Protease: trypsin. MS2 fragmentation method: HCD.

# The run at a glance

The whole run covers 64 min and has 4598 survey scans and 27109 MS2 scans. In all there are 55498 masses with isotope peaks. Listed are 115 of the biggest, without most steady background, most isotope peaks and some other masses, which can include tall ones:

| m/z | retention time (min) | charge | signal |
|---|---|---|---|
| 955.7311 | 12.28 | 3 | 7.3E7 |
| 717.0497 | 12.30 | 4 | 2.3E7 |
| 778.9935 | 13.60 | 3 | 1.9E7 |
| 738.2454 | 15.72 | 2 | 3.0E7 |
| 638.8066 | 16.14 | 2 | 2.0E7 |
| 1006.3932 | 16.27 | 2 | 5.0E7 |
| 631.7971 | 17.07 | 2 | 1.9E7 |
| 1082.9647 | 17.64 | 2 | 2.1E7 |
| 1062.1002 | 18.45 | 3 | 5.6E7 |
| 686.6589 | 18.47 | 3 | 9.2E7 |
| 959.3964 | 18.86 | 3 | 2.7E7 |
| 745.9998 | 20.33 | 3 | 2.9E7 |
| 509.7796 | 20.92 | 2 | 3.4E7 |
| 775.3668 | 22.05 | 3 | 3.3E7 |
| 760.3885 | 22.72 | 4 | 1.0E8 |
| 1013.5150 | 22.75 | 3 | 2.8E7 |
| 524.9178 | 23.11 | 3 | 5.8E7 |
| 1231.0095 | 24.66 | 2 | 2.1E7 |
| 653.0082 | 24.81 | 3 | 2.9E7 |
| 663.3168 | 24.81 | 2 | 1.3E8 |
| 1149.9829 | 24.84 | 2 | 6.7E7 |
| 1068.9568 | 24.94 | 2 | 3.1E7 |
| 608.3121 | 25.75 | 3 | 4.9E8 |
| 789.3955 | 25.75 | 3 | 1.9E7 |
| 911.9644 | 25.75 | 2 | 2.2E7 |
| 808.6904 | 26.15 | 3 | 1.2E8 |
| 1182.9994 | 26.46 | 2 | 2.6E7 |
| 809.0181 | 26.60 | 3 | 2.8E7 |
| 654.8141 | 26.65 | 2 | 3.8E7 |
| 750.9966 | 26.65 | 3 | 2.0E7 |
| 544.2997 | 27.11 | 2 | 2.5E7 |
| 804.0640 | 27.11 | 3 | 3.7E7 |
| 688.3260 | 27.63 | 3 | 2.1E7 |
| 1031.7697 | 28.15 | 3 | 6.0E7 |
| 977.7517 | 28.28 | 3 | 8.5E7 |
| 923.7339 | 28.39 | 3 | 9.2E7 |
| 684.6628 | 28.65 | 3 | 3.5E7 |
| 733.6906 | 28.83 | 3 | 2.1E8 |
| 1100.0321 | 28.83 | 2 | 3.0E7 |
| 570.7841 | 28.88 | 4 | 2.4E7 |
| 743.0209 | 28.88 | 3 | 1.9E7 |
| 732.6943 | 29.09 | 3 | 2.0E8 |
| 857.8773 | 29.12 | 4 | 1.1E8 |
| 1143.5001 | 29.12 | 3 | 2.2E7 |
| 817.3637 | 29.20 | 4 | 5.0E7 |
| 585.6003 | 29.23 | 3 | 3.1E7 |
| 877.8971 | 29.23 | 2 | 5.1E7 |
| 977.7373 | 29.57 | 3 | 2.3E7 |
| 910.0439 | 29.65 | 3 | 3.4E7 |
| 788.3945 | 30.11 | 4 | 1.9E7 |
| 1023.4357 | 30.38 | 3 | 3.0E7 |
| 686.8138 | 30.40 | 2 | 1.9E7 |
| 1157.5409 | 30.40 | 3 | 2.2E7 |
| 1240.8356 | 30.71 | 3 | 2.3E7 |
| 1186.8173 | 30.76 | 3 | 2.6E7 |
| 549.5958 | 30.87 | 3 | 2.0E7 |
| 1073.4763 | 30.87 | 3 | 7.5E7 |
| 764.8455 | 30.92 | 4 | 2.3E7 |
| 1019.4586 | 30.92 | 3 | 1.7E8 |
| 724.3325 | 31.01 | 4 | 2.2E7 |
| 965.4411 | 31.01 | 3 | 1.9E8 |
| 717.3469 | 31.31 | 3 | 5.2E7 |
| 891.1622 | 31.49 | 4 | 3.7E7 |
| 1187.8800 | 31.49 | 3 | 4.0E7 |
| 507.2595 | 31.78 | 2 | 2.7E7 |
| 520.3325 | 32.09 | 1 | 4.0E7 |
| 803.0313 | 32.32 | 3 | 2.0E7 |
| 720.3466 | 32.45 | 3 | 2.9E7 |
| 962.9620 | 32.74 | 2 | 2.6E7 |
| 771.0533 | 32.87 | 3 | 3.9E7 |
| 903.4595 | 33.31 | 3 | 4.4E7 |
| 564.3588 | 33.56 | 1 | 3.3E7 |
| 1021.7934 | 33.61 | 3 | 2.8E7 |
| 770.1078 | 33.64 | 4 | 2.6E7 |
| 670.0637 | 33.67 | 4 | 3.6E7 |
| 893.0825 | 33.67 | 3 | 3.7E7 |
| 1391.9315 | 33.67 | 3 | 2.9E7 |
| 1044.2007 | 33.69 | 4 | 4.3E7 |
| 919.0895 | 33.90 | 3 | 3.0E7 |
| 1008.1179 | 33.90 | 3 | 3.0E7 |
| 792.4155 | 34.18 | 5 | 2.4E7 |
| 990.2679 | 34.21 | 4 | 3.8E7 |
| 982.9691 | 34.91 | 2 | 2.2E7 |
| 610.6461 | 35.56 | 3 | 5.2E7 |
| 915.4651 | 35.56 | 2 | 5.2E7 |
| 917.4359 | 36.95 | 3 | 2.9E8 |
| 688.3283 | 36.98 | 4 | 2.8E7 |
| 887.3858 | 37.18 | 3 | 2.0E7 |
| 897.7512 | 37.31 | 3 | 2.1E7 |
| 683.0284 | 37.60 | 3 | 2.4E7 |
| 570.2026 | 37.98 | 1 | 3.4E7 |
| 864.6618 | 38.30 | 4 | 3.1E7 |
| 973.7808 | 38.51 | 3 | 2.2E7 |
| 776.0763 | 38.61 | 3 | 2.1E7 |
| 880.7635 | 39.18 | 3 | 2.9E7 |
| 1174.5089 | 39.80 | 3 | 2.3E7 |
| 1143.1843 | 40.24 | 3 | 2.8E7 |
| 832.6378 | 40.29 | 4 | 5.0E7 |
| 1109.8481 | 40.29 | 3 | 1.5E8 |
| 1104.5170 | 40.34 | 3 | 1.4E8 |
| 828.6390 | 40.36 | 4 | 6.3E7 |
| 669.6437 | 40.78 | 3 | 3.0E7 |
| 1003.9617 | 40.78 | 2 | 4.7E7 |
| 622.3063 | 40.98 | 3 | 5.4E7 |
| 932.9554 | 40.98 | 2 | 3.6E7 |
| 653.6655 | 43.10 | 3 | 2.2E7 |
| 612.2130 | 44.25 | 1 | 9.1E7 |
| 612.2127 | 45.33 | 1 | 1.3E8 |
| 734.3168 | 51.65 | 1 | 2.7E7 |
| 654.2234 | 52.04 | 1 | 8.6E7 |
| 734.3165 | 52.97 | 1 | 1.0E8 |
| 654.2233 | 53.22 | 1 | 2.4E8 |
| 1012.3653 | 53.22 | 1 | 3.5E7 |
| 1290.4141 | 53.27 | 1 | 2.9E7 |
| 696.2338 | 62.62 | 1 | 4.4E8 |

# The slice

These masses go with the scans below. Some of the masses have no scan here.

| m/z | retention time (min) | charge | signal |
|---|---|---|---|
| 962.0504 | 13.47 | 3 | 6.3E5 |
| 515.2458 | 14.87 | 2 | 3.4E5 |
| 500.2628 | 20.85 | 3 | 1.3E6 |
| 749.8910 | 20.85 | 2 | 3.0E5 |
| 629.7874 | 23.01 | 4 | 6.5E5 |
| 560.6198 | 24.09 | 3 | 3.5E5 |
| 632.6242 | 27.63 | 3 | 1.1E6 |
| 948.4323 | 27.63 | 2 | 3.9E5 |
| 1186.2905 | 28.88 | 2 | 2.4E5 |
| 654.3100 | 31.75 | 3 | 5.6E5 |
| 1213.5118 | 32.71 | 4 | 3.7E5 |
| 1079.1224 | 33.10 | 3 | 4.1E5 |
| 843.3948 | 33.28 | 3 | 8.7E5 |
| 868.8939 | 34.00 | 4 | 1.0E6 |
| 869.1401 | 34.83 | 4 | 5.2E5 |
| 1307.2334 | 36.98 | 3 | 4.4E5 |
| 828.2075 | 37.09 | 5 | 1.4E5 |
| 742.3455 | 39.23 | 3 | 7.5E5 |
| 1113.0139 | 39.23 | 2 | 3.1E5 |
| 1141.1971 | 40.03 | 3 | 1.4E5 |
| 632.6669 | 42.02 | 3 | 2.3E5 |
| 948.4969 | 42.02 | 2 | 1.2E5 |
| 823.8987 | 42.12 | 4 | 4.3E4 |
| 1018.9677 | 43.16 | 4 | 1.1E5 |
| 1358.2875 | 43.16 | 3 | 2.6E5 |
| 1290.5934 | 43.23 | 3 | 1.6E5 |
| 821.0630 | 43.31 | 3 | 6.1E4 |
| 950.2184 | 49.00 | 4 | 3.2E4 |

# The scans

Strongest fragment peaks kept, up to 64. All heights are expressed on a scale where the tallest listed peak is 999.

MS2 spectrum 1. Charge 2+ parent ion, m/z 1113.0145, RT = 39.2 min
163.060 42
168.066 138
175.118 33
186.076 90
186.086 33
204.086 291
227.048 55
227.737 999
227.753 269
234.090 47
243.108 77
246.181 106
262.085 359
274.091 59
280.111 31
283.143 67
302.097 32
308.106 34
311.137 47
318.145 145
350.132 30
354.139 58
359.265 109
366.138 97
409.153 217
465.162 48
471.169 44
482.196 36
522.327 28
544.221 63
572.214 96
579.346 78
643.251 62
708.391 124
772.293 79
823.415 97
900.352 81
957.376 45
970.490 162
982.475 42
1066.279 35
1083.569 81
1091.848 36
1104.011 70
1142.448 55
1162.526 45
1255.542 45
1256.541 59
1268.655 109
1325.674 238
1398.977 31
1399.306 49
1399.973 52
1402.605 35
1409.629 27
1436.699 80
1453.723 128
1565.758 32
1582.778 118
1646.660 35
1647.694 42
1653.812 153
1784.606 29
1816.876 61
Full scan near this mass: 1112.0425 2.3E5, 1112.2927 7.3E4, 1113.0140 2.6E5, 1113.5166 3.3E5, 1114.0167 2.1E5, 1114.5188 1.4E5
Annotation: [(186.086, "internal-QG"), (234.090, "a2"), (243.108, "internal-QGG"), (246.181, "y2"), (262.085, "b2"), (280.111, "internal-C[Carbamidomethyl]F-CO"), (283.143, "internal-FY-CO"), (302.097, "internal-DEG"), (308.106, "internal-C[Carbamidomethyl]F"), (311.137, "internal-FY"), (350.132, "internal-EGY"), (359.265, "y3"), (409.153, "b3"), (465.162, "internal-DEGY"), (471.169, "internal-C[Carbamidomethyl]FY"), (522.327, "y4"), (544.221, "a4"), (572.214, "b4"), (579.346, "y5"), (643.251, "b5"), (708.391, "y6"), (772.293, "b6"), (823.415, "y7"), (900.352, "b7"), (957.376, "b8"), (970.490, "y8"), (982.475, "y17 2+"), (1083.569, "y9"), (1104.011, "p-H2O 2+"), (1142.448, "b10"), (1255.542, "b11"), (1256.541, "b11 isotope"), (1268.655, "y11"), (1325.674, "y12"), (1402.605, "b12"), (1436.699, "y13-NH3"), (1453.723, "y13"), (1565.758, "y14-NH3"), (1582.778, "y14"), (1646.660, "b14"), (1653.812, "y15"), (1816.876, "y16")]
Peptide candidates: {"TC[Carbamidomethyl]FYAEQGGQIFDEGYLVK": "99%"}

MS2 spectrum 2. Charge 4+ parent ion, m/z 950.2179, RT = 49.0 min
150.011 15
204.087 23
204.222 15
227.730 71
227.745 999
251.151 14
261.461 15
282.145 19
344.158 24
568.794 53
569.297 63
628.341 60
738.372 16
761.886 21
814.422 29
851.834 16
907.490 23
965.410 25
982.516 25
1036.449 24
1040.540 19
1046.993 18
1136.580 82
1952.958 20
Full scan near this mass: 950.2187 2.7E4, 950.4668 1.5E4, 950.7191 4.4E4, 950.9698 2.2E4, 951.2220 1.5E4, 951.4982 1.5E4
Annotation: [(568.794, "y11 2+"), (569.297, "y11 2+ isotope"), (628.341, "y6"), (761.886, "y15 2+"), (814.422, "y7"), (965.410, "b8"), (982.516, "y9"), (1036.449, "b9"), (1136.580, "y11")]
Peptide candidates: {"TLYEEAEEASDISQQVANLAISPTTPGPAWPGDALR": "60%", "something else": "40%"}

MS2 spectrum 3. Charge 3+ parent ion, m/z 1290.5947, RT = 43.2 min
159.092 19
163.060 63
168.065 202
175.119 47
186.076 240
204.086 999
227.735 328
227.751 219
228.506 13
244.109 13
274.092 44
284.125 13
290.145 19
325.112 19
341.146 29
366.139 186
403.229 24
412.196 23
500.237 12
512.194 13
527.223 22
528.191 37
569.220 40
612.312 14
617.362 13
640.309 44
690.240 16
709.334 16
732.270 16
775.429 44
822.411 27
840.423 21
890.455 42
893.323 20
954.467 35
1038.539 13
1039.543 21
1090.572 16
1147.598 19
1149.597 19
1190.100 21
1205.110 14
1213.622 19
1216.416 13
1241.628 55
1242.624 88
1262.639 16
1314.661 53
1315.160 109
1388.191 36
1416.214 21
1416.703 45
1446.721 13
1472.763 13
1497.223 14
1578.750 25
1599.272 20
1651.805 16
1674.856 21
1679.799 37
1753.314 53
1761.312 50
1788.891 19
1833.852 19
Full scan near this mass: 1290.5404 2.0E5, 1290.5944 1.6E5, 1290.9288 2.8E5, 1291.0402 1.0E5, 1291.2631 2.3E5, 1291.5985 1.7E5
Annotation: [(159.092, "immonium W"), (168.065, "HexNAc-2H2O"), (175.119, "y1"), (186.076, "HexNAc-H2O"), (204.086, "HexNAc"), (244.109, "internal-GW"), (284.125, "b3"), (290.145, "y2"), (341.146, "b4"), (366.139, "HexHexNAc"), (403.229, "y3"), (412.196, "internal-PAGW"), (512.194, "HexHexNAcFuc"), (527.223, "b5"), (528.191, "Hex2HexNAc"), (612.312, "a6"), (640.309, "b6"), (709.334, "b7-H2O"), (775.429, "y7"), (822.411, "b8-H2O"), (840.423, "b8"), (890.455, "y8"), (954.467, "b9"), (1090.572, "y10"), (1147.598, "y11"), (1314.661, "Y1 2+"), (1315.160, "Y1 2+ isotope"), (1497.223, "Y3 2+")]
Peptide candidates: {"DPAGWLSINPIN[Glycan:HexNAc4Hex3Fuc1]GTVDTTAVLDR": "90%"}

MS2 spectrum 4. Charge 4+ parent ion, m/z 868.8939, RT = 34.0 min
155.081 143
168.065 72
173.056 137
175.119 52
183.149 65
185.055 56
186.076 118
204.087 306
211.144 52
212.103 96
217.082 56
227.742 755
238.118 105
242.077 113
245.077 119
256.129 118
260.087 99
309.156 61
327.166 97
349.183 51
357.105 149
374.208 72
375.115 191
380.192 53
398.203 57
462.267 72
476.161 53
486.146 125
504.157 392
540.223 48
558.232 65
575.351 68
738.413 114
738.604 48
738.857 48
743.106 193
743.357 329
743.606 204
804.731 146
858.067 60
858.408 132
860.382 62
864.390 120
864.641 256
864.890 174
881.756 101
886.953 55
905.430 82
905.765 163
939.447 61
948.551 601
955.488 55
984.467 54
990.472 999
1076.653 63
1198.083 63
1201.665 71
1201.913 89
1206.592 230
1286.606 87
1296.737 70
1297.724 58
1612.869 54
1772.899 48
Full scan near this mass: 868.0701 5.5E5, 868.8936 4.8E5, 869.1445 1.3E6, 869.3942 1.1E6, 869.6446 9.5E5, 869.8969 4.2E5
Annotation: [(155.081, "internal-PG"), (173.056, "b2"), (175.119, "y1"), (183.149, "internal-PL-CO"), (211.144, "internal-PL"), (212.103, "internal-PN"), (217.082, "internal-DE-CO"), (238.118, "internal-PGT-H2O"), (242.077, "b3-H2O"), (245.077, "internal-DE"), (256.129, "internal-PGT"), (260.087, "b3"), (327.166, "internal-PGTA"), (349.183, "y3"), (357.105, "b4-H2O"), (374.208, "internal-PLY"), (375.115, "b4"), (398.203, "internal-PGTAA"), (462.267, "y4"), (476.161, "a5"), (486.146, "b5-H2O"), (504.157, "b5"), (558.232, "internal-PGTAAC[Carbamidomethyl]"), (575.351, "y5"), (738.413, "y6"), (804.731, "y21 3+"), (858.067, "y22 3+"), (858.408, "y22 3+ isotope"), (864.390, "p-H2O 4+"), (864.641, "p-NH3 4+"), (864.890, "p-NH3 4+ isotope"), (881.756, "y23 3+"), (886.953, "y15 2+"), (905.430, "y24 3+"), (905.765, "y24 3+ isotope"), (948.551, "y8"), (955.488, "y16 2+"), (990.472, "y27 3+"), (1076.653, "y9"), (1198.083, "y21-NH3 2+"), (1206.592, "y21 2+"), (1286.606, "y22 2+"), (1296.737, "y11"), (1612.869, "y14"), (1772.899, "y15")]
Peptide candidates: {"DGSDEPGTAAC[Carbamidomethyl]PNGSFHC[Carbamidomethyl]TNTGYKPLYILSSR": "99%"}

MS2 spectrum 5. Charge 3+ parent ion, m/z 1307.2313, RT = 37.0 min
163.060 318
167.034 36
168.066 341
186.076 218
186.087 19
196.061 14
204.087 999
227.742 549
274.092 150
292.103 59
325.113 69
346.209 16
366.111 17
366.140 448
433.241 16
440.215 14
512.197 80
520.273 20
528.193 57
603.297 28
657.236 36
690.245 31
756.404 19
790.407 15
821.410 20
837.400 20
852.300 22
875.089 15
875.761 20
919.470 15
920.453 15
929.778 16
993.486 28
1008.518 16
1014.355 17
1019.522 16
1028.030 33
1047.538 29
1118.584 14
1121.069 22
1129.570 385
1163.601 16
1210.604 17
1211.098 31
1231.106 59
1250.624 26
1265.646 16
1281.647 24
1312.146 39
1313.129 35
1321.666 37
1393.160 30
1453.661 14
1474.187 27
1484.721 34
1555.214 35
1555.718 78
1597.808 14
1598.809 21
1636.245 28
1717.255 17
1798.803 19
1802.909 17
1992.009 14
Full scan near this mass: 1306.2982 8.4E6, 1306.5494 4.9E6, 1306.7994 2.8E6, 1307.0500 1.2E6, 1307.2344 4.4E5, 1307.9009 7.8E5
Annotation: [(168.066, "HexNAc-2H2O"), (186.076, "HexNAc-H2O"), (186.087, "b2"), (204.087, "HexNAc"), (346.209, "y3"), (366.140, "HexHexNAc"), (433.241, "y4"), (440.215, "b5-NH3"), (520.273, "y5"), (528.193, "Hex2HexNAc"), (756.404, "b8-H2O"), (790.407, "y8"), (875.089, "Y3 3+"), (919.470, "b9-H2O"), (920.453, "b9-NH3"), (1008.518, "b10"), (1028.030, "Y0 2+"), (1047.538, "y11"), (1118.584, "y12"), (1129.570, "Y1 2+"), (1231.106, "Y2 2+"), (1265.646, "b13"), (1281.647, "y13"), (1312.146, "Y3 2+"), (1393.160, "Y4 2+"), (1474.187, "Y5 2+"), (1598.809, "y16")]
Peptide candidates: {"GQTGLGFLYASGLGVNSSQAK carrying about 1865 Da of N-glycan of unsettled composition": "90%"}

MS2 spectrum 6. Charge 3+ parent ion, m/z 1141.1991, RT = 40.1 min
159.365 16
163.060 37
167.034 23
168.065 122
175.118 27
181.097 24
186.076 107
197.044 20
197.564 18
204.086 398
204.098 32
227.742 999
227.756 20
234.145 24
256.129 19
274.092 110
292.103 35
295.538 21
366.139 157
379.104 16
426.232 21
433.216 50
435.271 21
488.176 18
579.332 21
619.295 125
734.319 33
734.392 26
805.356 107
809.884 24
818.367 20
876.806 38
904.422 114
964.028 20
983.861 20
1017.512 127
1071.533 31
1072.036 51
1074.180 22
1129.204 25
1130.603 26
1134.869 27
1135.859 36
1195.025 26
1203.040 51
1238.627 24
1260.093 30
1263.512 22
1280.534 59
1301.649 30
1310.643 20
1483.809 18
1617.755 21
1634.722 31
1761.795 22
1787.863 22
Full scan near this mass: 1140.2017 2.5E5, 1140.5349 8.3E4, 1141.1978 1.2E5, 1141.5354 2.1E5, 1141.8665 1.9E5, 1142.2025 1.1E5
Annotation: [(175.118, "y1"), (256.129, "internal-PTG"), (426.232, "internal-PTGVA"), (433.216, "y4"), (619.295, "y5"), (734.319, "y6"), (805.356, "y7"), (904.422, "y8"), (1017.512, "y9"), (1071.533, "y21 2+"), (1072.036, "y21 2+ isotope"), (1130.603, "y10"), (1263.512, "b13-NH3"), (1280.534, "b13"), (1301.649, "y12"), (1617.755, "y15"), (1634.722, "b17"), (1787.863, "y17")]
Peptide candidates: {"FGSNGEGNGQFNAPTGVAVDSNGNIIVADWGNSR": "90%"}

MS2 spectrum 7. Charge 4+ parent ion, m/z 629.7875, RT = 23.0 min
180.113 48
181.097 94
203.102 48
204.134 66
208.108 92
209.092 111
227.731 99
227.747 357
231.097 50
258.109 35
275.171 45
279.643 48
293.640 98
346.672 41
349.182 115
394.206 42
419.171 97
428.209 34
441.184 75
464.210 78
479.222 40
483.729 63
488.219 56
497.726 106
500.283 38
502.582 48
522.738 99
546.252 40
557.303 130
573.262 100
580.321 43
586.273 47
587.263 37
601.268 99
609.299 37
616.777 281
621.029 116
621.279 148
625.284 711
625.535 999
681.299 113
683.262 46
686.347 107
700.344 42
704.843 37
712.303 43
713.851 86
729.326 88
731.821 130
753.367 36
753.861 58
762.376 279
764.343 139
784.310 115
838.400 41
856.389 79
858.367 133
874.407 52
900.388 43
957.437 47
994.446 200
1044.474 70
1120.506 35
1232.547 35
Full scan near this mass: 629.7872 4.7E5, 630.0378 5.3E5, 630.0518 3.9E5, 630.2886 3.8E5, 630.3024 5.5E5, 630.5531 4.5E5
Annotation: [(208.108, "b2-H2O"), (209.092, "b2-NH3"), (258.109, "internal-EQ"), (293.640, "b6-H2O 2+"), (349.182, "y3"), (464.210, "y4"), (479.222, "y8 2+"), (488.219, "y13 3+"), (522.738, "y9 2+"), (573.262, "y10 2+"), (586.273, "b6-H2O"), (601.268, "y5"), (616.777, "y11 2+"), (625.284, "p-H2O 4+"), (625.535, "p-NH3 4+"), (681.299, "y12 2+"), (700.344, "b7-NH3"), (712.303, "y6-NH3"), (729.326, "y6"), (731.821, "y13 2+"), (764.343, "y21 3+"), (858.367, "y7"), (874.407, "b9-NH3"), (900.388, "y16 2+"), (957.437, "y8"), (1044.474, "y9"), (1232.547, "y11")]
Peptide candidates: {"QPPGSHLSSYTESTSVEQHDSSR": "99%"}
Looks chimeric with: TEGHEETPLPPAQSQTQEGGPAAGK (4+, m/z 630.05): y2 204.134, b2 231.097, y3 275.171, y6 500.283, y7 557.303, b6 683.262, y8 686.347, b7 784.310, b9 994.446

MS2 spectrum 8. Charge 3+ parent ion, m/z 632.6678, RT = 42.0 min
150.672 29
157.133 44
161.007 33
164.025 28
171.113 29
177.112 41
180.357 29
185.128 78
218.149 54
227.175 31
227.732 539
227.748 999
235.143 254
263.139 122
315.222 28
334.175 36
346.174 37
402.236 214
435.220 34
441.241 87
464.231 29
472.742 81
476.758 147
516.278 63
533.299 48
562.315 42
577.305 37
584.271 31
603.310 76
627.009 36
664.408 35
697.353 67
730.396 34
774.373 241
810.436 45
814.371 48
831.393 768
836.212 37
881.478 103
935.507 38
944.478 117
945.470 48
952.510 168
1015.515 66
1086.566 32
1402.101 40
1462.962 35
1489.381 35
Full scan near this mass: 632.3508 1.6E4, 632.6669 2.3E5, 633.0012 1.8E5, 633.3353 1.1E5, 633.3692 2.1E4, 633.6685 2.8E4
Annotation: [(157.133, "internal-LA-CO"), (171.113, "internal-VA"), (185.128, "internal-LA"), (218.149, "y2"), (227.175, "internal-LL"), (235.143, "a2"), (263.139, "b2"), (334.175, "b3"), (402.236, "y4"), (435.220, "internal-ASYL"), (464.231, "y10-NH3 2+"), (472.742, "y10 2+"), (516.278, "y5"), (584.271, "b5"), (603.310, "y6"), (697.353, "b6"), (774.373, "y8"), (810.436, "b7"), (814.371, "y9-NH3"), (831.393, "y9"), (881.478, "b8"), (944.478, "y10"), (952.510, "b9"), (1015.515, "y11")]
Peptide candidates: {"YVASYLLAALGGNSNPSAK": "99%"}

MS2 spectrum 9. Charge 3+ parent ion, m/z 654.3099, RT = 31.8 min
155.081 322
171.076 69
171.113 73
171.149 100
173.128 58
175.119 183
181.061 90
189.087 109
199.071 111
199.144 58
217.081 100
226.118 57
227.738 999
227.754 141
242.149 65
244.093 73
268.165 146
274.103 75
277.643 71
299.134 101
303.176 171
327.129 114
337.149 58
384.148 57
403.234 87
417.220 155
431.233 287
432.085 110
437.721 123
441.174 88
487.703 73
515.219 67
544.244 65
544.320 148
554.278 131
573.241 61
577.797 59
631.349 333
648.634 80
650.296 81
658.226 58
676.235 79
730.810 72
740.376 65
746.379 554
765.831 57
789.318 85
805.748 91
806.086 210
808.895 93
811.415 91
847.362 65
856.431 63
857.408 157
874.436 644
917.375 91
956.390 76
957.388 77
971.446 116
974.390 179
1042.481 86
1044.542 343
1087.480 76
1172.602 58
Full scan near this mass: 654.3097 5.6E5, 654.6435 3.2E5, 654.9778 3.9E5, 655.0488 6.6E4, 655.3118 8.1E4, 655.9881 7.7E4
Annotation: [(171.113, "internal-GL"), (175.119, "y1"), (189.087, "a2"), (199.071, "b2-H2O"), (217.081, "b2"), (242.149, "internal-LQ"), (244.093, "internal-QD"), (274.103, "b3"), (303.176, "y2"), (327.129, "b4-H2O"), (384.148, "b5-H2O"), (431.233, "y3"), (437.721, "y7 2+"), (441.174, "b6-H2O"), (544.320, "y4"), (577.797, "y10-H2O 2+"), (631.349, "y5"), (648.634, "p-NH3 3+"), (658.226, "b8-H2O"), (676.235, "b8"), (746.379, "y6"), (789.318, "b9"), (808.895, "y15 2+"), (856.431, "y7-H2O"), (857.408, "y7-NH3"), (874.436, "y7"), (917.375, "b10"), (956.390, "b11-H2O"), (957.388, "b11-H2O isotope"), (974.390, "b11"), (1044.542, "y9"), (1087.480, "b12"), (1172.602, "y10")]
Peptide candidates: {"ESGAGGGC[Carbamidomethyl]LQGLQDSLQQR": "99%"}

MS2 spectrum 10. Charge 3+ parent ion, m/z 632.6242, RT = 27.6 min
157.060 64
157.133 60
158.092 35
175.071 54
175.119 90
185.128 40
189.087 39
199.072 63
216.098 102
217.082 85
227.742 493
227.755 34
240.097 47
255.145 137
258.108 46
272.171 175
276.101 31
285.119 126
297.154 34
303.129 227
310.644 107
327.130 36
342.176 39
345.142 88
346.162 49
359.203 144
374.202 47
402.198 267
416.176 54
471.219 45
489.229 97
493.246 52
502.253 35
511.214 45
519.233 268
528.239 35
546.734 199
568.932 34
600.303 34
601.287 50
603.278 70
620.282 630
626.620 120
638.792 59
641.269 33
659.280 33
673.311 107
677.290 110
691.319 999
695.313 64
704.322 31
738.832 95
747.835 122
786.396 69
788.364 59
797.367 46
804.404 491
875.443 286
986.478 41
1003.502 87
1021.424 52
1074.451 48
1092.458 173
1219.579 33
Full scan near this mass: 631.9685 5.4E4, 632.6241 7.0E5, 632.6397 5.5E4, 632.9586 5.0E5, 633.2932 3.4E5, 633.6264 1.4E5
Annotation: [(157.060, "b2-H2O"), (157.133, "internal-AL-CO"), (158.092, "y1-NH3"), (175.071, "b2"), (175.119, "y1"), (185.128, "internal-AL"), (189.087, "internal-SE-CO"), (199.072, "internal-SE-H2O"), (216.098, "internal-SQ"), (217.082, "internal-SE"), (240.097, "internal-EQ-H2O"), (255.145, "y2-NH3"), (258.108, "internal-EQ"), (272.171, "y2"), (276.101, "internal-SGM"), (285.119, "b3-H2O"), (303.129, "b3"), (310.644, "y5 2+"), (327.130, "internal-SEQ-H2O"), (342.176, "y3-NH3"), (345.142, "internal-SEQ"), (346.162, "y6 2+"), (359.203, "y3"), (374.202, "a4"), (402.198, "b4"), (416.176, "internal-SEQA"), (471.219, "b5-H2O"), (489.229, "b5"), (493.246, "y9-H2O 2+"), (502.253, "y9 2+"), (519.233, "y4"), (528.239, "b6-H2O"), (601.287, "y11-H2O 2+"), (620.282, "y5"), (626.620, "p-H2O 3+"), (659.280, "b7-H2O"), (673.311, "y6-H2O"), (677.290, "b7"), (691.319, "y6"), (695.313, "y13-H2O 2+"), (704.322, "y13 2+"), (738.832, "y14-H2O 2+"), (747.835, "y14 2+"), (786.396, "y7-H2O"), (788.364, "y15-H2O 2+"), (797.367, "y15 2+"), (804.404, "y7"), (875.443, "y8"), (986.478, "y9-NH3"), (1003.502, "y9"), (1021.424, "b10"), (1074.451, "b11-H2O"), (1092.458, "b11"), (1219.579, "y11")]
Peptide candidates: {"SSQVSGMSEQALATC[Carbamidomethyl]SPR": "99%"}

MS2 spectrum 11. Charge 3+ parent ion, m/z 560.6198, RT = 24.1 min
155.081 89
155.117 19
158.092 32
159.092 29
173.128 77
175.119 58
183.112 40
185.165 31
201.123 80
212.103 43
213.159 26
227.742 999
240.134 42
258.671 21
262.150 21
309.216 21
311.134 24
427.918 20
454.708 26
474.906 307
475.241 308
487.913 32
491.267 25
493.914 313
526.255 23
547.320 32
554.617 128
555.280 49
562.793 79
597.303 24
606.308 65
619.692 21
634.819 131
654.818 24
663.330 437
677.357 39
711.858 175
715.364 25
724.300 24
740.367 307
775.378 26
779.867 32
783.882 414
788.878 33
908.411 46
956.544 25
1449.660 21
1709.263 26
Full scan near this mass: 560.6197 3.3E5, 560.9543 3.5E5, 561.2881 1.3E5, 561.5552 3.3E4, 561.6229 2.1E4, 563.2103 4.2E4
Annotation: [(155.081, "internal-GP"), (158.092, "y1-NH3"), (173.128, "a2"), (175.119, "y1"), (183.112, "b2-H2O"), (201.123, "b2"), (212.103, "internal-GPG"), (240.134, "b3-H2O"), (262.150, "y2"), (474.906, "y14 3+"), (475.241, "y14 3+ isotope"), (493.914, "y15 3+"), (554.617, "p-H2O 3+"), (562.793, "y10 2+"), (597.303, "y11-H2O 2+"), (606.308, "y11 2+"), (634.819, "y12 2+"), (654.818, "y13-NH3 2+"), (663.330, "y13 2+"), (677.357, "y6"), (711.858, "y14 2+"), (740.367, "y15 2+"), (783.882, "y16 2+")]
Peptide candidates: {"LSGPGGSGSFRSQSLSR": "99%"}

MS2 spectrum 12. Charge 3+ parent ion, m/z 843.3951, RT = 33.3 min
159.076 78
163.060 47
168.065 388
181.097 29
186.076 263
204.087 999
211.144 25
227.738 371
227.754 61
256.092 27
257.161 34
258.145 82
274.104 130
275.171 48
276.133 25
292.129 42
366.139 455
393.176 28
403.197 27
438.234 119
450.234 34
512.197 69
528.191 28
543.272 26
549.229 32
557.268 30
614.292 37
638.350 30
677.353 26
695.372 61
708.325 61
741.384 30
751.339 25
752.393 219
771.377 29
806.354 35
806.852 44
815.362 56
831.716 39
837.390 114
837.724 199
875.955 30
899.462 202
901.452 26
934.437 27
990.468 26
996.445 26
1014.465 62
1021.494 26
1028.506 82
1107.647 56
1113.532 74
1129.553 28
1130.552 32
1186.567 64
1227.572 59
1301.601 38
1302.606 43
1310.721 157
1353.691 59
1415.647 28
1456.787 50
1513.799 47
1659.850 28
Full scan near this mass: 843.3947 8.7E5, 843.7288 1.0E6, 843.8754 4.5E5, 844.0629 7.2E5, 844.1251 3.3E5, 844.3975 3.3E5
Annotation: none
Peptide candidates: no confident match

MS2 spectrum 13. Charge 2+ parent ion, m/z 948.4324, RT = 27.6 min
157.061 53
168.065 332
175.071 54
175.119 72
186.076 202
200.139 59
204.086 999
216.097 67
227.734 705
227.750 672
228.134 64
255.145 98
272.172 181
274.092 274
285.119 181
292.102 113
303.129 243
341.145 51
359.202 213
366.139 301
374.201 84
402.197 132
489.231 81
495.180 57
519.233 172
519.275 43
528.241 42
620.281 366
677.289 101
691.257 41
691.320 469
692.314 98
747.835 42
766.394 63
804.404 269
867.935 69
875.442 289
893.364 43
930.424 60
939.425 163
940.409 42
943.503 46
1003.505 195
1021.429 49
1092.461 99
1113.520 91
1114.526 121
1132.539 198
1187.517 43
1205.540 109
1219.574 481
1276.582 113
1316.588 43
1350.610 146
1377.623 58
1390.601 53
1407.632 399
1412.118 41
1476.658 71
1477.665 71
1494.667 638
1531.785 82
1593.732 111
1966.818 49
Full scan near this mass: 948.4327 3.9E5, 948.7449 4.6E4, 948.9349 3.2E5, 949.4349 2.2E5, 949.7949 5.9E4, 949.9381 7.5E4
Same neutral mass as scan 10, in a different charge state and at about the same time. Shared peaks include scan 10's y4, y5, y6, y7, y8, y9, y11 and y14 2+.
Annotation: [(157.061, "b2-H2O"), (175.071, "b2"), (175.119, "y1"), (200.139, "internal-QV-CO"), (216.097, "internal-SQ"), (228.134, "internal-QV"), (255.145, "y2-NH3"), (272.172, "y2"), (285.119, "b3-H2O"), (303.129, "b3"), (359.202, "y3"), (374.201, "a4"), (402.197, "b4"), (489.231, "b5"), (519.233, "y4"), (528.241, "b6-H2O"), (620.281, "y5"), (677.289, "b7"), (691.320, "y6"), (747.835, "y14 2+"), (804.404, "y7"), (875.442, "y8"), (893.364, "b9"), (939.425, "p-H2O 2+"), (1003.505, "y9"), (1021.429, "b10"), (1092.461, "b11"), (1114.526, "y10-H2O"), (1132.539, "y10"), (1205.540, "b12"), (1219.574, "y11"), (1276.582, "b13"), (1350.610, "y12"), (1377.623, "b14"), (1390.601, "y13-NH3"), (1407.632, "y13"), (1476.658, "y14-H2O"), (1477.665, "y14-H2O isotope"), (1494.667, "y14"), (1593.732, "y15")]
Peptide candidates: {"SSQVSGMSEQALATC[Carbamidomethyl]SPR": "99%"}

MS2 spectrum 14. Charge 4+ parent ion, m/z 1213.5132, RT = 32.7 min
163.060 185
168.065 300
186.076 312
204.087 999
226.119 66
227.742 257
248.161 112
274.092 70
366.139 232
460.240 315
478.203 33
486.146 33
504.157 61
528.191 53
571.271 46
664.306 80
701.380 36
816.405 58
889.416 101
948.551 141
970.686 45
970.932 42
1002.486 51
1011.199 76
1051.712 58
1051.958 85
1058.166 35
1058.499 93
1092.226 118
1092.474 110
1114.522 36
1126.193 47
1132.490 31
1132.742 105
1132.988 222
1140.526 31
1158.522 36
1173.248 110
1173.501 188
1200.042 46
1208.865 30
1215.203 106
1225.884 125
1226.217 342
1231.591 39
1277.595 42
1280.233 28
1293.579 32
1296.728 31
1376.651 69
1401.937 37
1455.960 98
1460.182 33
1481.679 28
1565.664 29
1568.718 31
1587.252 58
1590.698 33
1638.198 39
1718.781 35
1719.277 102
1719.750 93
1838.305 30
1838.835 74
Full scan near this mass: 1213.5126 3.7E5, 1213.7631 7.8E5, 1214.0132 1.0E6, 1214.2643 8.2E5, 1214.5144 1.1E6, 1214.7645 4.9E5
Annotation: none
Peptide candidates: not identified

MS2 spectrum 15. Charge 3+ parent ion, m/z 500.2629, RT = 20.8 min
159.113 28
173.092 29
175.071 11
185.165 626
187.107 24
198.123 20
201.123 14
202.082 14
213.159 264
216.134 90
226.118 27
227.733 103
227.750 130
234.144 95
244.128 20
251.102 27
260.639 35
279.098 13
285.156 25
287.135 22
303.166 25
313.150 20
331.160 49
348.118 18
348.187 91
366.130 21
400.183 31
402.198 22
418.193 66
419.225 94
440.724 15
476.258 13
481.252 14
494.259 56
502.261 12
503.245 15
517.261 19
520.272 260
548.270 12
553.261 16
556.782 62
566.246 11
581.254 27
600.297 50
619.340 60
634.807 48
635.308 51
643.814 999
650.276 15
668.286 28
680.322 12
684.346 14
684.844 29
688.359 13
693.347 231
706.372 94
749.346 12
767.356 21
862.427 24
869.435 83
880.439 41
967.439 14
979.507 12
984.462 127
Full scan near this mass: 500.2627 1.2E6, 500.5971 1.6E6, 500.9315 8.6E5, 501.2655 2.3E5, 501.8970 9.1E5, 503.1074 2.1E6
Annotation: [(159.113, "internal-VS-CO"), (173.092, "internal-TA"), (175.071, "internal-SS"), (185.165, "a2"), (187.107, "internal-VS"), (201.123, "internal-VT"), (202.082, "internal-NS"), (213.159, "b2"), (216.134, "y2-H2O"), (234.144, "y2"), (244.128, "internal-KD"), (251.102, "internal-YS"), (260.639, "y5 2+"), (279.098, "internal-DY"), (285.156, "internal-SSK-H2O"), (287.135, "internal-TAN"), (303.166, "internal-SSK"), (331.160, "y3-NH3"), (348.118, "internal-DYS-H2O"), (348.187, "y3"), (366.130, "internal-DYS"), (402.198, "y4-NH3"), (418.193, "internal-SSKD"), (419.225, "y4"), (440.724, "b8 2+"), (481.252, "b9-H2O 2+"), (494.259, "p-H2O 3+"), (502.261, "y5-H2O"), (503.245, "y5-NH3"), (520.272, "y5"), (548.270, "y10-NH3 2+"), (556.782, "y10 2+"), (600.297, "y11 2+"), (619.340, "y6"), (634.807, "y12-H2O 2+"), (635.308, "y12-H2O 2+ isotope"), (643.814, "y12 2+"), (684.346, "y13-H2O 2+"), (688.359, "y7-H2O"), (693.347, "y13 2+"), (706.372, "y7"), (862.427, "b8-H2O"), (869.435, "y8"), (880.439, "b8"), (967.439, "y9-NH3"), (979.507, "b9"), (984.462, "y9")]
Peptide candidates: {"IVSSKDYSVTANSK": "99%"}

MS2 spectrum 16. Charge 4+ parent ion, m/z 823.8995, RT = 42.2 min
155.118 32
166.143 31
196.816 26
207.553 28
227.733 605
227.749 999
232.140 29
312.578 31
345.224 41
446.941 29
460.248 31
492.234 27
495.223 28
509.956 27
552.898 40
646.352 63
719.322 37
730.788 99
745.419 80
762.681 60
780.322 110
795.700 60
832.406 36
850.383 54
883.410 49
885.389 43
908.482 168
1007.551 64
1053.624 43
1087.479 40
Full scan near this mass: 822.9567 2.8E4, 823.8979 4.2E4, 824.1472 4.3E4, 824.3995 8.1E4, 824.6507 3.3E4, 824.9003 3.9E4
Annotation: [(232.140, "y2"), (345.224, "y3"), (460.248, "y4"), (552.898, "b17 3+"), (646.352, "y6"), (730.788, "b15 2+"), (745.419, "y7"), (762.681, "b23 3+"), (780.322, "b16 2+"), (795.700, "b24 3+"), (885.389, "b18 2+"), (908.482, "y8"), (1007.551, "y9")]
Peptide candidates: {"DPSDDHGSHPSEAGAVPISSTQLVYVVSDLGR": "90%"}

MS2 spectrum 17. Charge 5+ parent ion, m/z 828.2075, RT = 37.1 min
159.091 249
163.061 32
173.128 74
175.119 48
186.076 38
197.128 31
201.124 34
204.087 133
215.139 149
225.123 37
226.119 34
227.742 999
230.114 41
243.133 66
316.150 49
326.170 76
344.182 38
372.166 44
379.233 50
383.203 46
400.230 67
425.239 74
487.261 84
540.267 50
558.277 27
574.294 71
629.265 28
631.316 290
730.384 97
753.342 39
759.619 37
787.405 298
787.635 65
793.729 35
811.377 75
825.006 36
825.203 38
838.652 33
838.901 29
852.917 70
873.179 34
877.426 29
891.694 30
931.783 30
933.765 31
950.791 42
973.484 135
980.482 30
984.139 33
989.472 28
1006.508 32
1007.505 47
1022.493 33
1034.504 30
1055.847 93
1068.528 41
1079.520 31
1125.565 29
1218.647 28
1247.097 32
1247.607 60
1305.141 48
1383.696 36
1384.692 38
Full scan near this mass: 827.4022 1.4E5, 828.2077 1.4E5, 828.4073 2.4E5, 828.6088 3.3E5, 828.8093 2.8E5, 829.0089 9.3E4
Annotation: [(159.091, "immonium W"), (175.119, "y1"), (215.139, "a2"), (225.123, "b2-H2O"), (243.133, "b2"), (316.150, "internal-TVD"), (326.170, "b3-H2O"), (344.182, "b3"), (372.166, "internal-QWG"), (383.203, "y3-NH3"), (400.230, "y3"), (425.239, "b4-H2O"), (487.261, "y4"), (540.267, "b5-H2O"), (558.277, "b5"), (574.294, "y5"), (631.316, "y6"), (730.384, "y7"), (787.405, "y8"), (973.484, "y9")]
Peptide candidates: {"ELTVDPTAAGDVRPIMHHPPSQIDDLETQWGVGSSPQR": "90%"}

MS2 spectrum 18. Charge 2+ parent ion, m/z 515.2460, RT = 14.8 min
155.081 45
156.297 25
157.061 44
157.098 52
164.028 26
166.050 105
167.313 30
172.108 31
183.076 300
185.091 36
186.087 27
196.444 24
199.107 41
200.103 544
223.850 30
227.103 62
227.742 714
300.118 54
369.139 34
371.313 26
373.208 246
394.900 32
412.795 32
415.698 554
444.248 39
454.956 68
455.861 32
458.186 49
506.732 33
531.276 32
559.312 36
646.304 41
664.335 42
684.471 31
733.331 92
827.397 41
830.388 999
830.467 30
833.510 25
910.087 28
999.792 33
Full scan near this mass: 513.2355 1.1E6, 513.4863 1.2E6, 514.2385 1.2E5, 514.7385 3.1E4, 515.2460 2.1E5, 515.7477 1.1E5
Annotation: [(157.098, "internal-PS-CO"), (172.108, "a2"), (183.076, "b2-NH3"), (185.091, "internal-PS"), (199.107, "internal-PE-CO"), (200.103, "b2"), (227.103, "internal-PE"), (300.118, "internal-PSD"), (373.208, "y3"), (415.698, "y8 2+"), (444.248, "y4"), (458.186, "internal-PSDSA"), (506.732, "p-NH3 2+"), (531.276, "y5"), (646.304, "y6"), (733.331, "y7"), (830.388, "y8")]
Peptide candidates: {"AQPSDSAPEK": "99%"}

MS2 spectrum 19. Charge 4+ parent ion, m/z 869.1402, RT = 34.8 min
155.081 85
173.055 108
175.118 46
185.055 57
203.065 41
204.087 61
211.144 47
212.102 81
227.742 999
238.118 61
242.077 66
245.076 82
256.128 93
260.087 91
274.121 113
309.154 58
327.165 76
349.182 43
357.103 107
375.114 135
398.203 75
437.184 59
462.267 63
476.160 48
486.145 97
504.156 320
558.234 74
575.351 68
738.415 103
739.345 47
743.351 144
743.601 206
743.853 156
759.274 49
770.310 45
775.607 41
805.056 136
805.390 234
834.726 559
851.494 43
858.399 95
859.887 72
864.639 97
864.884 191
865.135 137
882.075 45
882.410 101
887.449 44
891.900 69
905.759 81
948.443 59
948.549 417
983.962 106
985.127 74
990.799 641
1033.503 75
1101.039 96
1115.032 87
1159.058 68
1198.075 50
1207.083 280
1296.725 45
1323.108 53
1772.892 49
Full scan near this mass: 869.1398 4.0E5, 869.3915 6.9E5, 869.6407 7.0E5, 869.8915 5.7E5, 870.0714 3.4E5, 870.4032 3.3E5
Relative to scan 4, this peptide measures about 0.99 Da heavier. Shared peaks include scan 4's y1, y3, y4, y5, y6, y8, y11 and y15. Moved by the same mass, divided by the ion's charge: that scan's y21 2+ to 1207.083, y21 3+ to 805.056, y22 3+ to 858.399, y23 3+ to 882.075, y24 3+ to 905.759.
Annotation: [(155.081, "internal-PG"), (173.055, "b2"), (175.118, "y1"), (185.055, "internal-SD-H2O"), (203.065, "internal-SD"), (211.144, "internal-PL"), (238.118, "internal-PGT-H2O"), (242.077, "b3-H2O"), (245.076, "internal-DE"), (256.128, "internal-PGT"), (260.087, "b3"), (327.165, "internal-PGTA"), (349.182, "y3"), (357.103, "b4-H2O"), (375.114, "b4"), (398.203, "internal-PGTAA"), (462.267, "y4"), (476.160, "a5"), (486.145, "b5-H2O"), (504.156, "b5"), (558.234, "internal-PGTAAC[Carbamidomethyl]"), (575.351, "y5"), (738.415, "y6"), (759.274, "b8"), (805.056, "y21 3+"), (805.390, "y21 3+ isotope"), (851.494, "y7"), (858.399, "y22 3+"), (864.639, "p-H2O 4+"), (864.884, "p-NH3 4+"), (865.135, "p-NH3 4+ isotope"), (882.075, "y23 3+"), (882.410, "y23 3+ isotope"), (905.759, "y24 3+"), (948.549, "y8"), (990.799, "y27 3+"), (1101.039, "y19 2+"), (1198.075, "y21-H2O 2+"), (1207.083, "y21 2+"), (1296.725, "y11"), (1772.892, "y15")]
Peptide candidates: {"DGSDEPGTAAC[Carbamidomethyl]PN[Deamidated]GSFHC[Carbamidomethyl]TNTGYKPLYILSSR": "95%"}

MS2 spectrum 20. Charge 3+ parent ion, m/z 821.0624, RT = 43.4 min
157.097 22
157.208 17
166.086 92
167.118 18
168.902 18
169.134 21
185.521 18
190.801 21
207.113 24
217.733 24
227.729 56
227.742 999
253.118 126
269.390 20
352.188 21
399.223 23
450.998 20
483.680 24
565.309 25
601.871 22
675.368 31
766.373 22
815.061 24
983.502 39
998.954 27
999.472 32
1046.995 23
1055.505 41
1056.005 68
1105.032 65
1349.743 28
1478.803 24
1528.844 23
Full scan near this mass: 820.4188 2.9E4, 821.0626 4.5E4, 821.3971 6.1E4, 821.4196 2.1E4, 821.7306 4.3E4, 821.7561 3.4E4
Annotation: [(166.086, "y1"), (253.118, "y2"), (352.188, "y3"), (399.223, "b4"), (766.373, "y13-H2O 2+"), (815.061, "p-H2O 3+"), (998.954, "b18 2+"), (1046.995, "b19-NH3 2+"), (1055.505, "b19 2+"), (1056.005, "b19 2+ isotope"), (1105.032, "b20 2+")]
Peptide candidates: {"LGVEPSDVDC[Carbamidomethyl]VSVQHIC[Carbamidomethyl]TIVSF": "60%", "something else": "40%"}

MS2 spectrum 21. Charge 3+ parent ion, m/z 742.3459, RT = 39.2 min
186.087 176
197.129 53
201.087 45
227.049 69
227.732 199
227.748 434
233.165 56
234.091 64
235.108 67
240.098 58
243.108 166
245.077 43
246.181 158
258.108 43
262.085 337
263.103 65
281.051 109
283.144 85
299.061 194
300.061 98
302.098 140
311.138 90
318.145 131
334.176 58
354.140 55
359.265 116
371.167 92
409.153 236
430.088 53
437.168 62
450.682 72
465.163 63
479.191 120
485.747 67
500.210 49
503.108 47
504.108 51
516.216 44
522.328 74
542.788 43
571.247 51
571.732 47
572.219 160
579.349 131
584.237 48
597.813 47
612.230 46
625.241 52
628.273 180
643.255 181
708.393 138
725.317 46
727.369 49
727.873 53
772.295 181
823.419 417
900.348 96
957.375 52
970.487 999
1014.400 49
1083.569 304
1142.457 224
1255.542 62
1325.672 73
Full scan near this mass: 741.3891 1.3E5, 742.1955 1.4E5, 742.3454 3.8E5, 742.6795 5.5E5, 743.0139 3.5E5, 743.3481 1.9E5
Same neutral mass as scan 1, in a different charge state and at about the same time. Shared peaks include that scan's y3, y4, y5, y6, y7, y8, y9 and y12.
Annotation: [(186.087, "internal-QG"), (201.087, "internal-AE"), (234.091, "a2"), (235.108, "internal-YA"), (240.098, "internal-EQ-H2O"), (243.108, "internal-QGG"), (245.077, "internal-DE"), (246.181, "y2"), (258.108, "internal-EQ"), (262.085, "b2"), (263.103, "internal-FD"), (283.144, "internal-FY-CO"), (302.098, "internal-DEG"), (311.138, "internal-FY"), (334.176, "internal-GYL"), (359.265, "y3"), (371.167, "internal-QGGQ"), (409.153, "b3"), (465.163, "internal-DEGY"), (485.747, "y8 2+"), (522.328, "y4"), (572.219, "b4"), (579.349, "y5"), (625.241, "b5-H2O"), (643.255, "b5"), (708.393, "y6"), (727.369, "y13 2+"), (727.873, "y13 2+ isotope"), (772.295, "b6"), (823.419, "y7"), (900.348, "b7"), (957.375, "b8"), (970.487, "y8"), (1014.400, "b9"), (1083.569, "y9"), (1142.457, "b10"), (1255.542, "b11"), (1325.672, "y12")]
Peptide candidates: {"TC[Carbamidomethyl]FYAEQGGQIFDEGYLVK": "99%"}

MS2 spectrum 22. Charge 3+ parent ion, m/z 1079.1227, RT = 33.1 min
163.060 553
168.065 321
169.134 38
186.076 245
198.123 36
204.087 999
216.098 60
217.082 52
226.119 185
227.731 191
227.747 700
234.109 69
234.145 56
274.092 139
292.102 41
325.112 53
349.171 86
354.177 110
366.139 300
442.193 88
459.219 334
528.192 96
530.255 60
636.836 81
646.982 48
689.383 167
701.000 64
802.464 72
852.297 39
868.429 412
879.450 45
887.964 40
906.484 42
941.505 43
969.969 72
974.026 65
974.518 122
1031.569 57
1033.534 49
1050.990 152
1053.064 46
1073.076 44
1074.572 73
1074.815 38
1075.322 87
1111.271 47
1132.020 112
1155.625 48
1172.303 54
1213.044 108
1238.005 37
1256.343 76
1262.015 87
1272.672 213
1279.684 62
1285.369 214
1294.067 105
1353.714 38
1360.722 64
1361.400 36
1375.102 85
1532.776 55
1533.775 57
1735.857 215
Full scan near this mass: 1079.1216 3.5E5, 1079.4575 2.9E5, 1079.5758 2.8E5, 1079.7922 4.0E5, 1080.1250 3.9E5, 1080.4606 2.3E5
Annotation: [(168.065, "HexNAc-2H2O"), (186.076, "HexNAc-H2O"), (204.087, "HexNAc"), (234.145, "y2"), (349.171, "y3"), (366.139, "HexHexNAc"), (528.192, "Hex2HexNAc"), (646.982, "Y2 3+"), (689.383, "y7"), (701.000, "Y3 3+"), (802.464, "y8"), (868.429, "Y1 2+"), (969.969, "Y2 2+"), (1031.569, "y10"), (1050.990, "Y3 2+"), (1132.020, "Y4 2+"), (1213.044, "Y5 2+"), (1532.776, "Y0"), (1533.775, "Y0 isotope"), (1735.857, "Y1")]
Peptide candidates: {"NC[Carbamidomethyl]NLTQIGGLIDSK carrying about 1703 Da of N-glycan of unsettled composition": "90%"}

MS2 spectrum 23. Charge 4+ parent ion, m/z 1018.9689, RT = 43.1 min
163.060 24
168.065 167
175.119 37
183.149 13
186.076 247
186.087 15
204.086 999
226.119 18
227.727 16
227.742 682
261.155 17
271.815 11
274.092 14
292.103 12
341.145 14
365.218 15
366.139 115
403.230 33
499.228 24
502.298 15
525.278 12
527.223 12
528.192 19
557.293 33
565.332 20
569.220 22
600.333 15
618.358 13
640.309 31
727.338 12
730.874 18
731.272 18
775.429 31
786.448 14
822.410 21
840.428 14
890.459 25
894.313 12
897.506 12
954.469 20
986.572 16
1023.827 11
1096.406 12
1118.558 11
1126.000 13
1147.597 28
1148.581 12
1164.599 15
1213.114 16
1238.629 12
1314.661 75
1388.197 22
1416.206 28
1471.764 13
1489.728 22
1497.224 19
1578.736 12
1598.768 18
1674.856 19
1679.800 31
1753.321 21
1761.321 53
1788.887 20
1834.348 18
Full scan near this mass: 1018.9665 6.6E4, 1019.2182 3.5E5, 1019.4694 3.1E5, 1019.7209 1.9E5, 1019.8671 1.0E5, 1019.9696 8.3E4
Annotation: [(168.065, "HexNAc-2H2O"), (175.119, "y1"), (186.076, "HexNAc-H2O"), (204.086, "HexNAc"), (226.119, "internal-PAG"), (341.145, "b4"), (366.139, "HexHexNAc"), (403.230, "y3"), (499.228, "a5"), (502.298, "y4"), (525.278, "internal-PAGWL"), (527.223, "b5"), (528.192, "Hex2HexNAc"), (640.309, "b6"), (727.338, "b7"), (775.429, "y7"), (822.410, "b8-H2O"), (840.428, "b8"), (890.459, "y8"), (954.469, "b9"), (1147.597, "y11"), (1164.599, "b11"), (1213.114, "Y0 2+"), (1314.661, "Y1 2+"), (1416.206, "Y2 2+"), (1471.764, "y14"), (1497.224, "Y3 2+")]
Peptide candidates: {"DPAGWLSINPINGTVDTTAVLDR, glycosylated (about 1648 Da of glycan, composition uncertain)": "90%"}

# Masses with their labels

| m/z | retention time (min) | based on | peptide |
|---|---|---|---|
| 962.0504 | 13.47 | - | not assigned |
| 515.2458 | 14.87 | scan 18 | AQPSDSAPEK |
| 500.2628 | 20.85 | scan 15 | IVSSKDYSVTANSK |
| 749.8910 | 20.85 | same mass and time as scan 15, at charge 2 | IVSSKDYSVTANSK |
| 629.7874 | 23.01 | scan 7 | QPPGSHLSSYTESTSVEQHDSSR |
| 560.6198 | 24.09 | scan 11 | LSGPGGSGSFRSQSLSR |
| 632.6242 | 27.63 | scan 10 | SSQVSGMSEQALATC[Carbamidomethyl]SPR |
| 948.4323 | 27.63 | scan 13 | SSQVSGMSEQALATC[Carbamidomethyl]SPR |
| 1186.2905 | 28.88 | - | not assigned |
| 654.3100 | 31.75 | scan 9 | ESGAGGGC[Carbamidomethyl]LQGLQDSLQQR |
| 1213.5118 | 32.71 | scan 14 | not assigned |
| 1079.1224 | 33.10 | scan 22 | NC[Carbamidomethyl]NLTQIGGLIDSK carrying about 1703 Da of N-glycan of unsettled composition |
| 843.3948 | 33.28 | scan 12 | not assigned |
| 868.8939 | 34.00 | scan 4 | DGSDEPGTAAC[Carbamidomethyl]PNGSFHC[Carbamidomethyl]TNTGYKPLYILSSR |
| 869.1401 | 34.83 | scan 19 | DGSDEPGTAAC[Carbamidomethyl]PN[Deamidated]GSFHC[Carbamidomethyl]TNTGYKPLYILSSR |
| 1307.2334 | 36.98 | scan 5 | GQTGLGFLYASGLGVNSSQAK carrying about 1865 Da of N-glycan of unsettled composition |
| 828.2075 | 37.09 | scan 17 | ELTVDPTAAGDVRPIMHHPPSQIDDLETQWGVGSSPQR |
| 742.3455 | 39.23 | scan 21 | TC[Carbamidomethyl]FYAEQGGQIFDEGYLVK |
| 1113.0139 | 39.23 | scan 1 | TC[Carbamidomethyl]FYAEQGGQIFDEGYLVK |
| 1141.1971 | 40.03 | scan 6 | FGSNGEGNGQFNAPTGVAVDSNGNIIVADWGNSR |
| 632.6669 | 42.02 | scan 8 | YVASYLLAALGGNSNPSAK |
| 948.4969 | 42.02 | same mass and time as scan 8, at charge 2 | YVASYLLAALGGNSNPSAK |
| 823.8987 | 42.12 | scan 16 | DPSDDHGSHPSEAGAVPISSTQLVYVVSDLGR |
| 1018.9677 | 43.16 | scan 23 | DPAGWLSINPINGTVDTTAVLDR plus an N-glycan near 1648 Da; its composition is open |
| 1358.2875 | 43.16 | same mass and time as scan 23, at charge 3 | DPAGWLSINPINGTVDTTAVLDR carrying about 1648 Da of N-glycan of unsettled composition |
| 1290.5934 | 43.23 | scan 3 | DPAGWLSINPIN[Glycan:HexNAc4Hex3Fuc1]GTVDTTAVLDR |
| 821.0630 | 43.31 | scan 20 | LGVEPSDVDC[Carbamidomethyl]VSVQHIC[Carbamidomethyl]TIVSF (uncertain) |
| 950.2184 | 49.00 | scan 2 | TLYEEAEEASDISQQVANLAISPTTPGPAWPGDALR (uncertain) |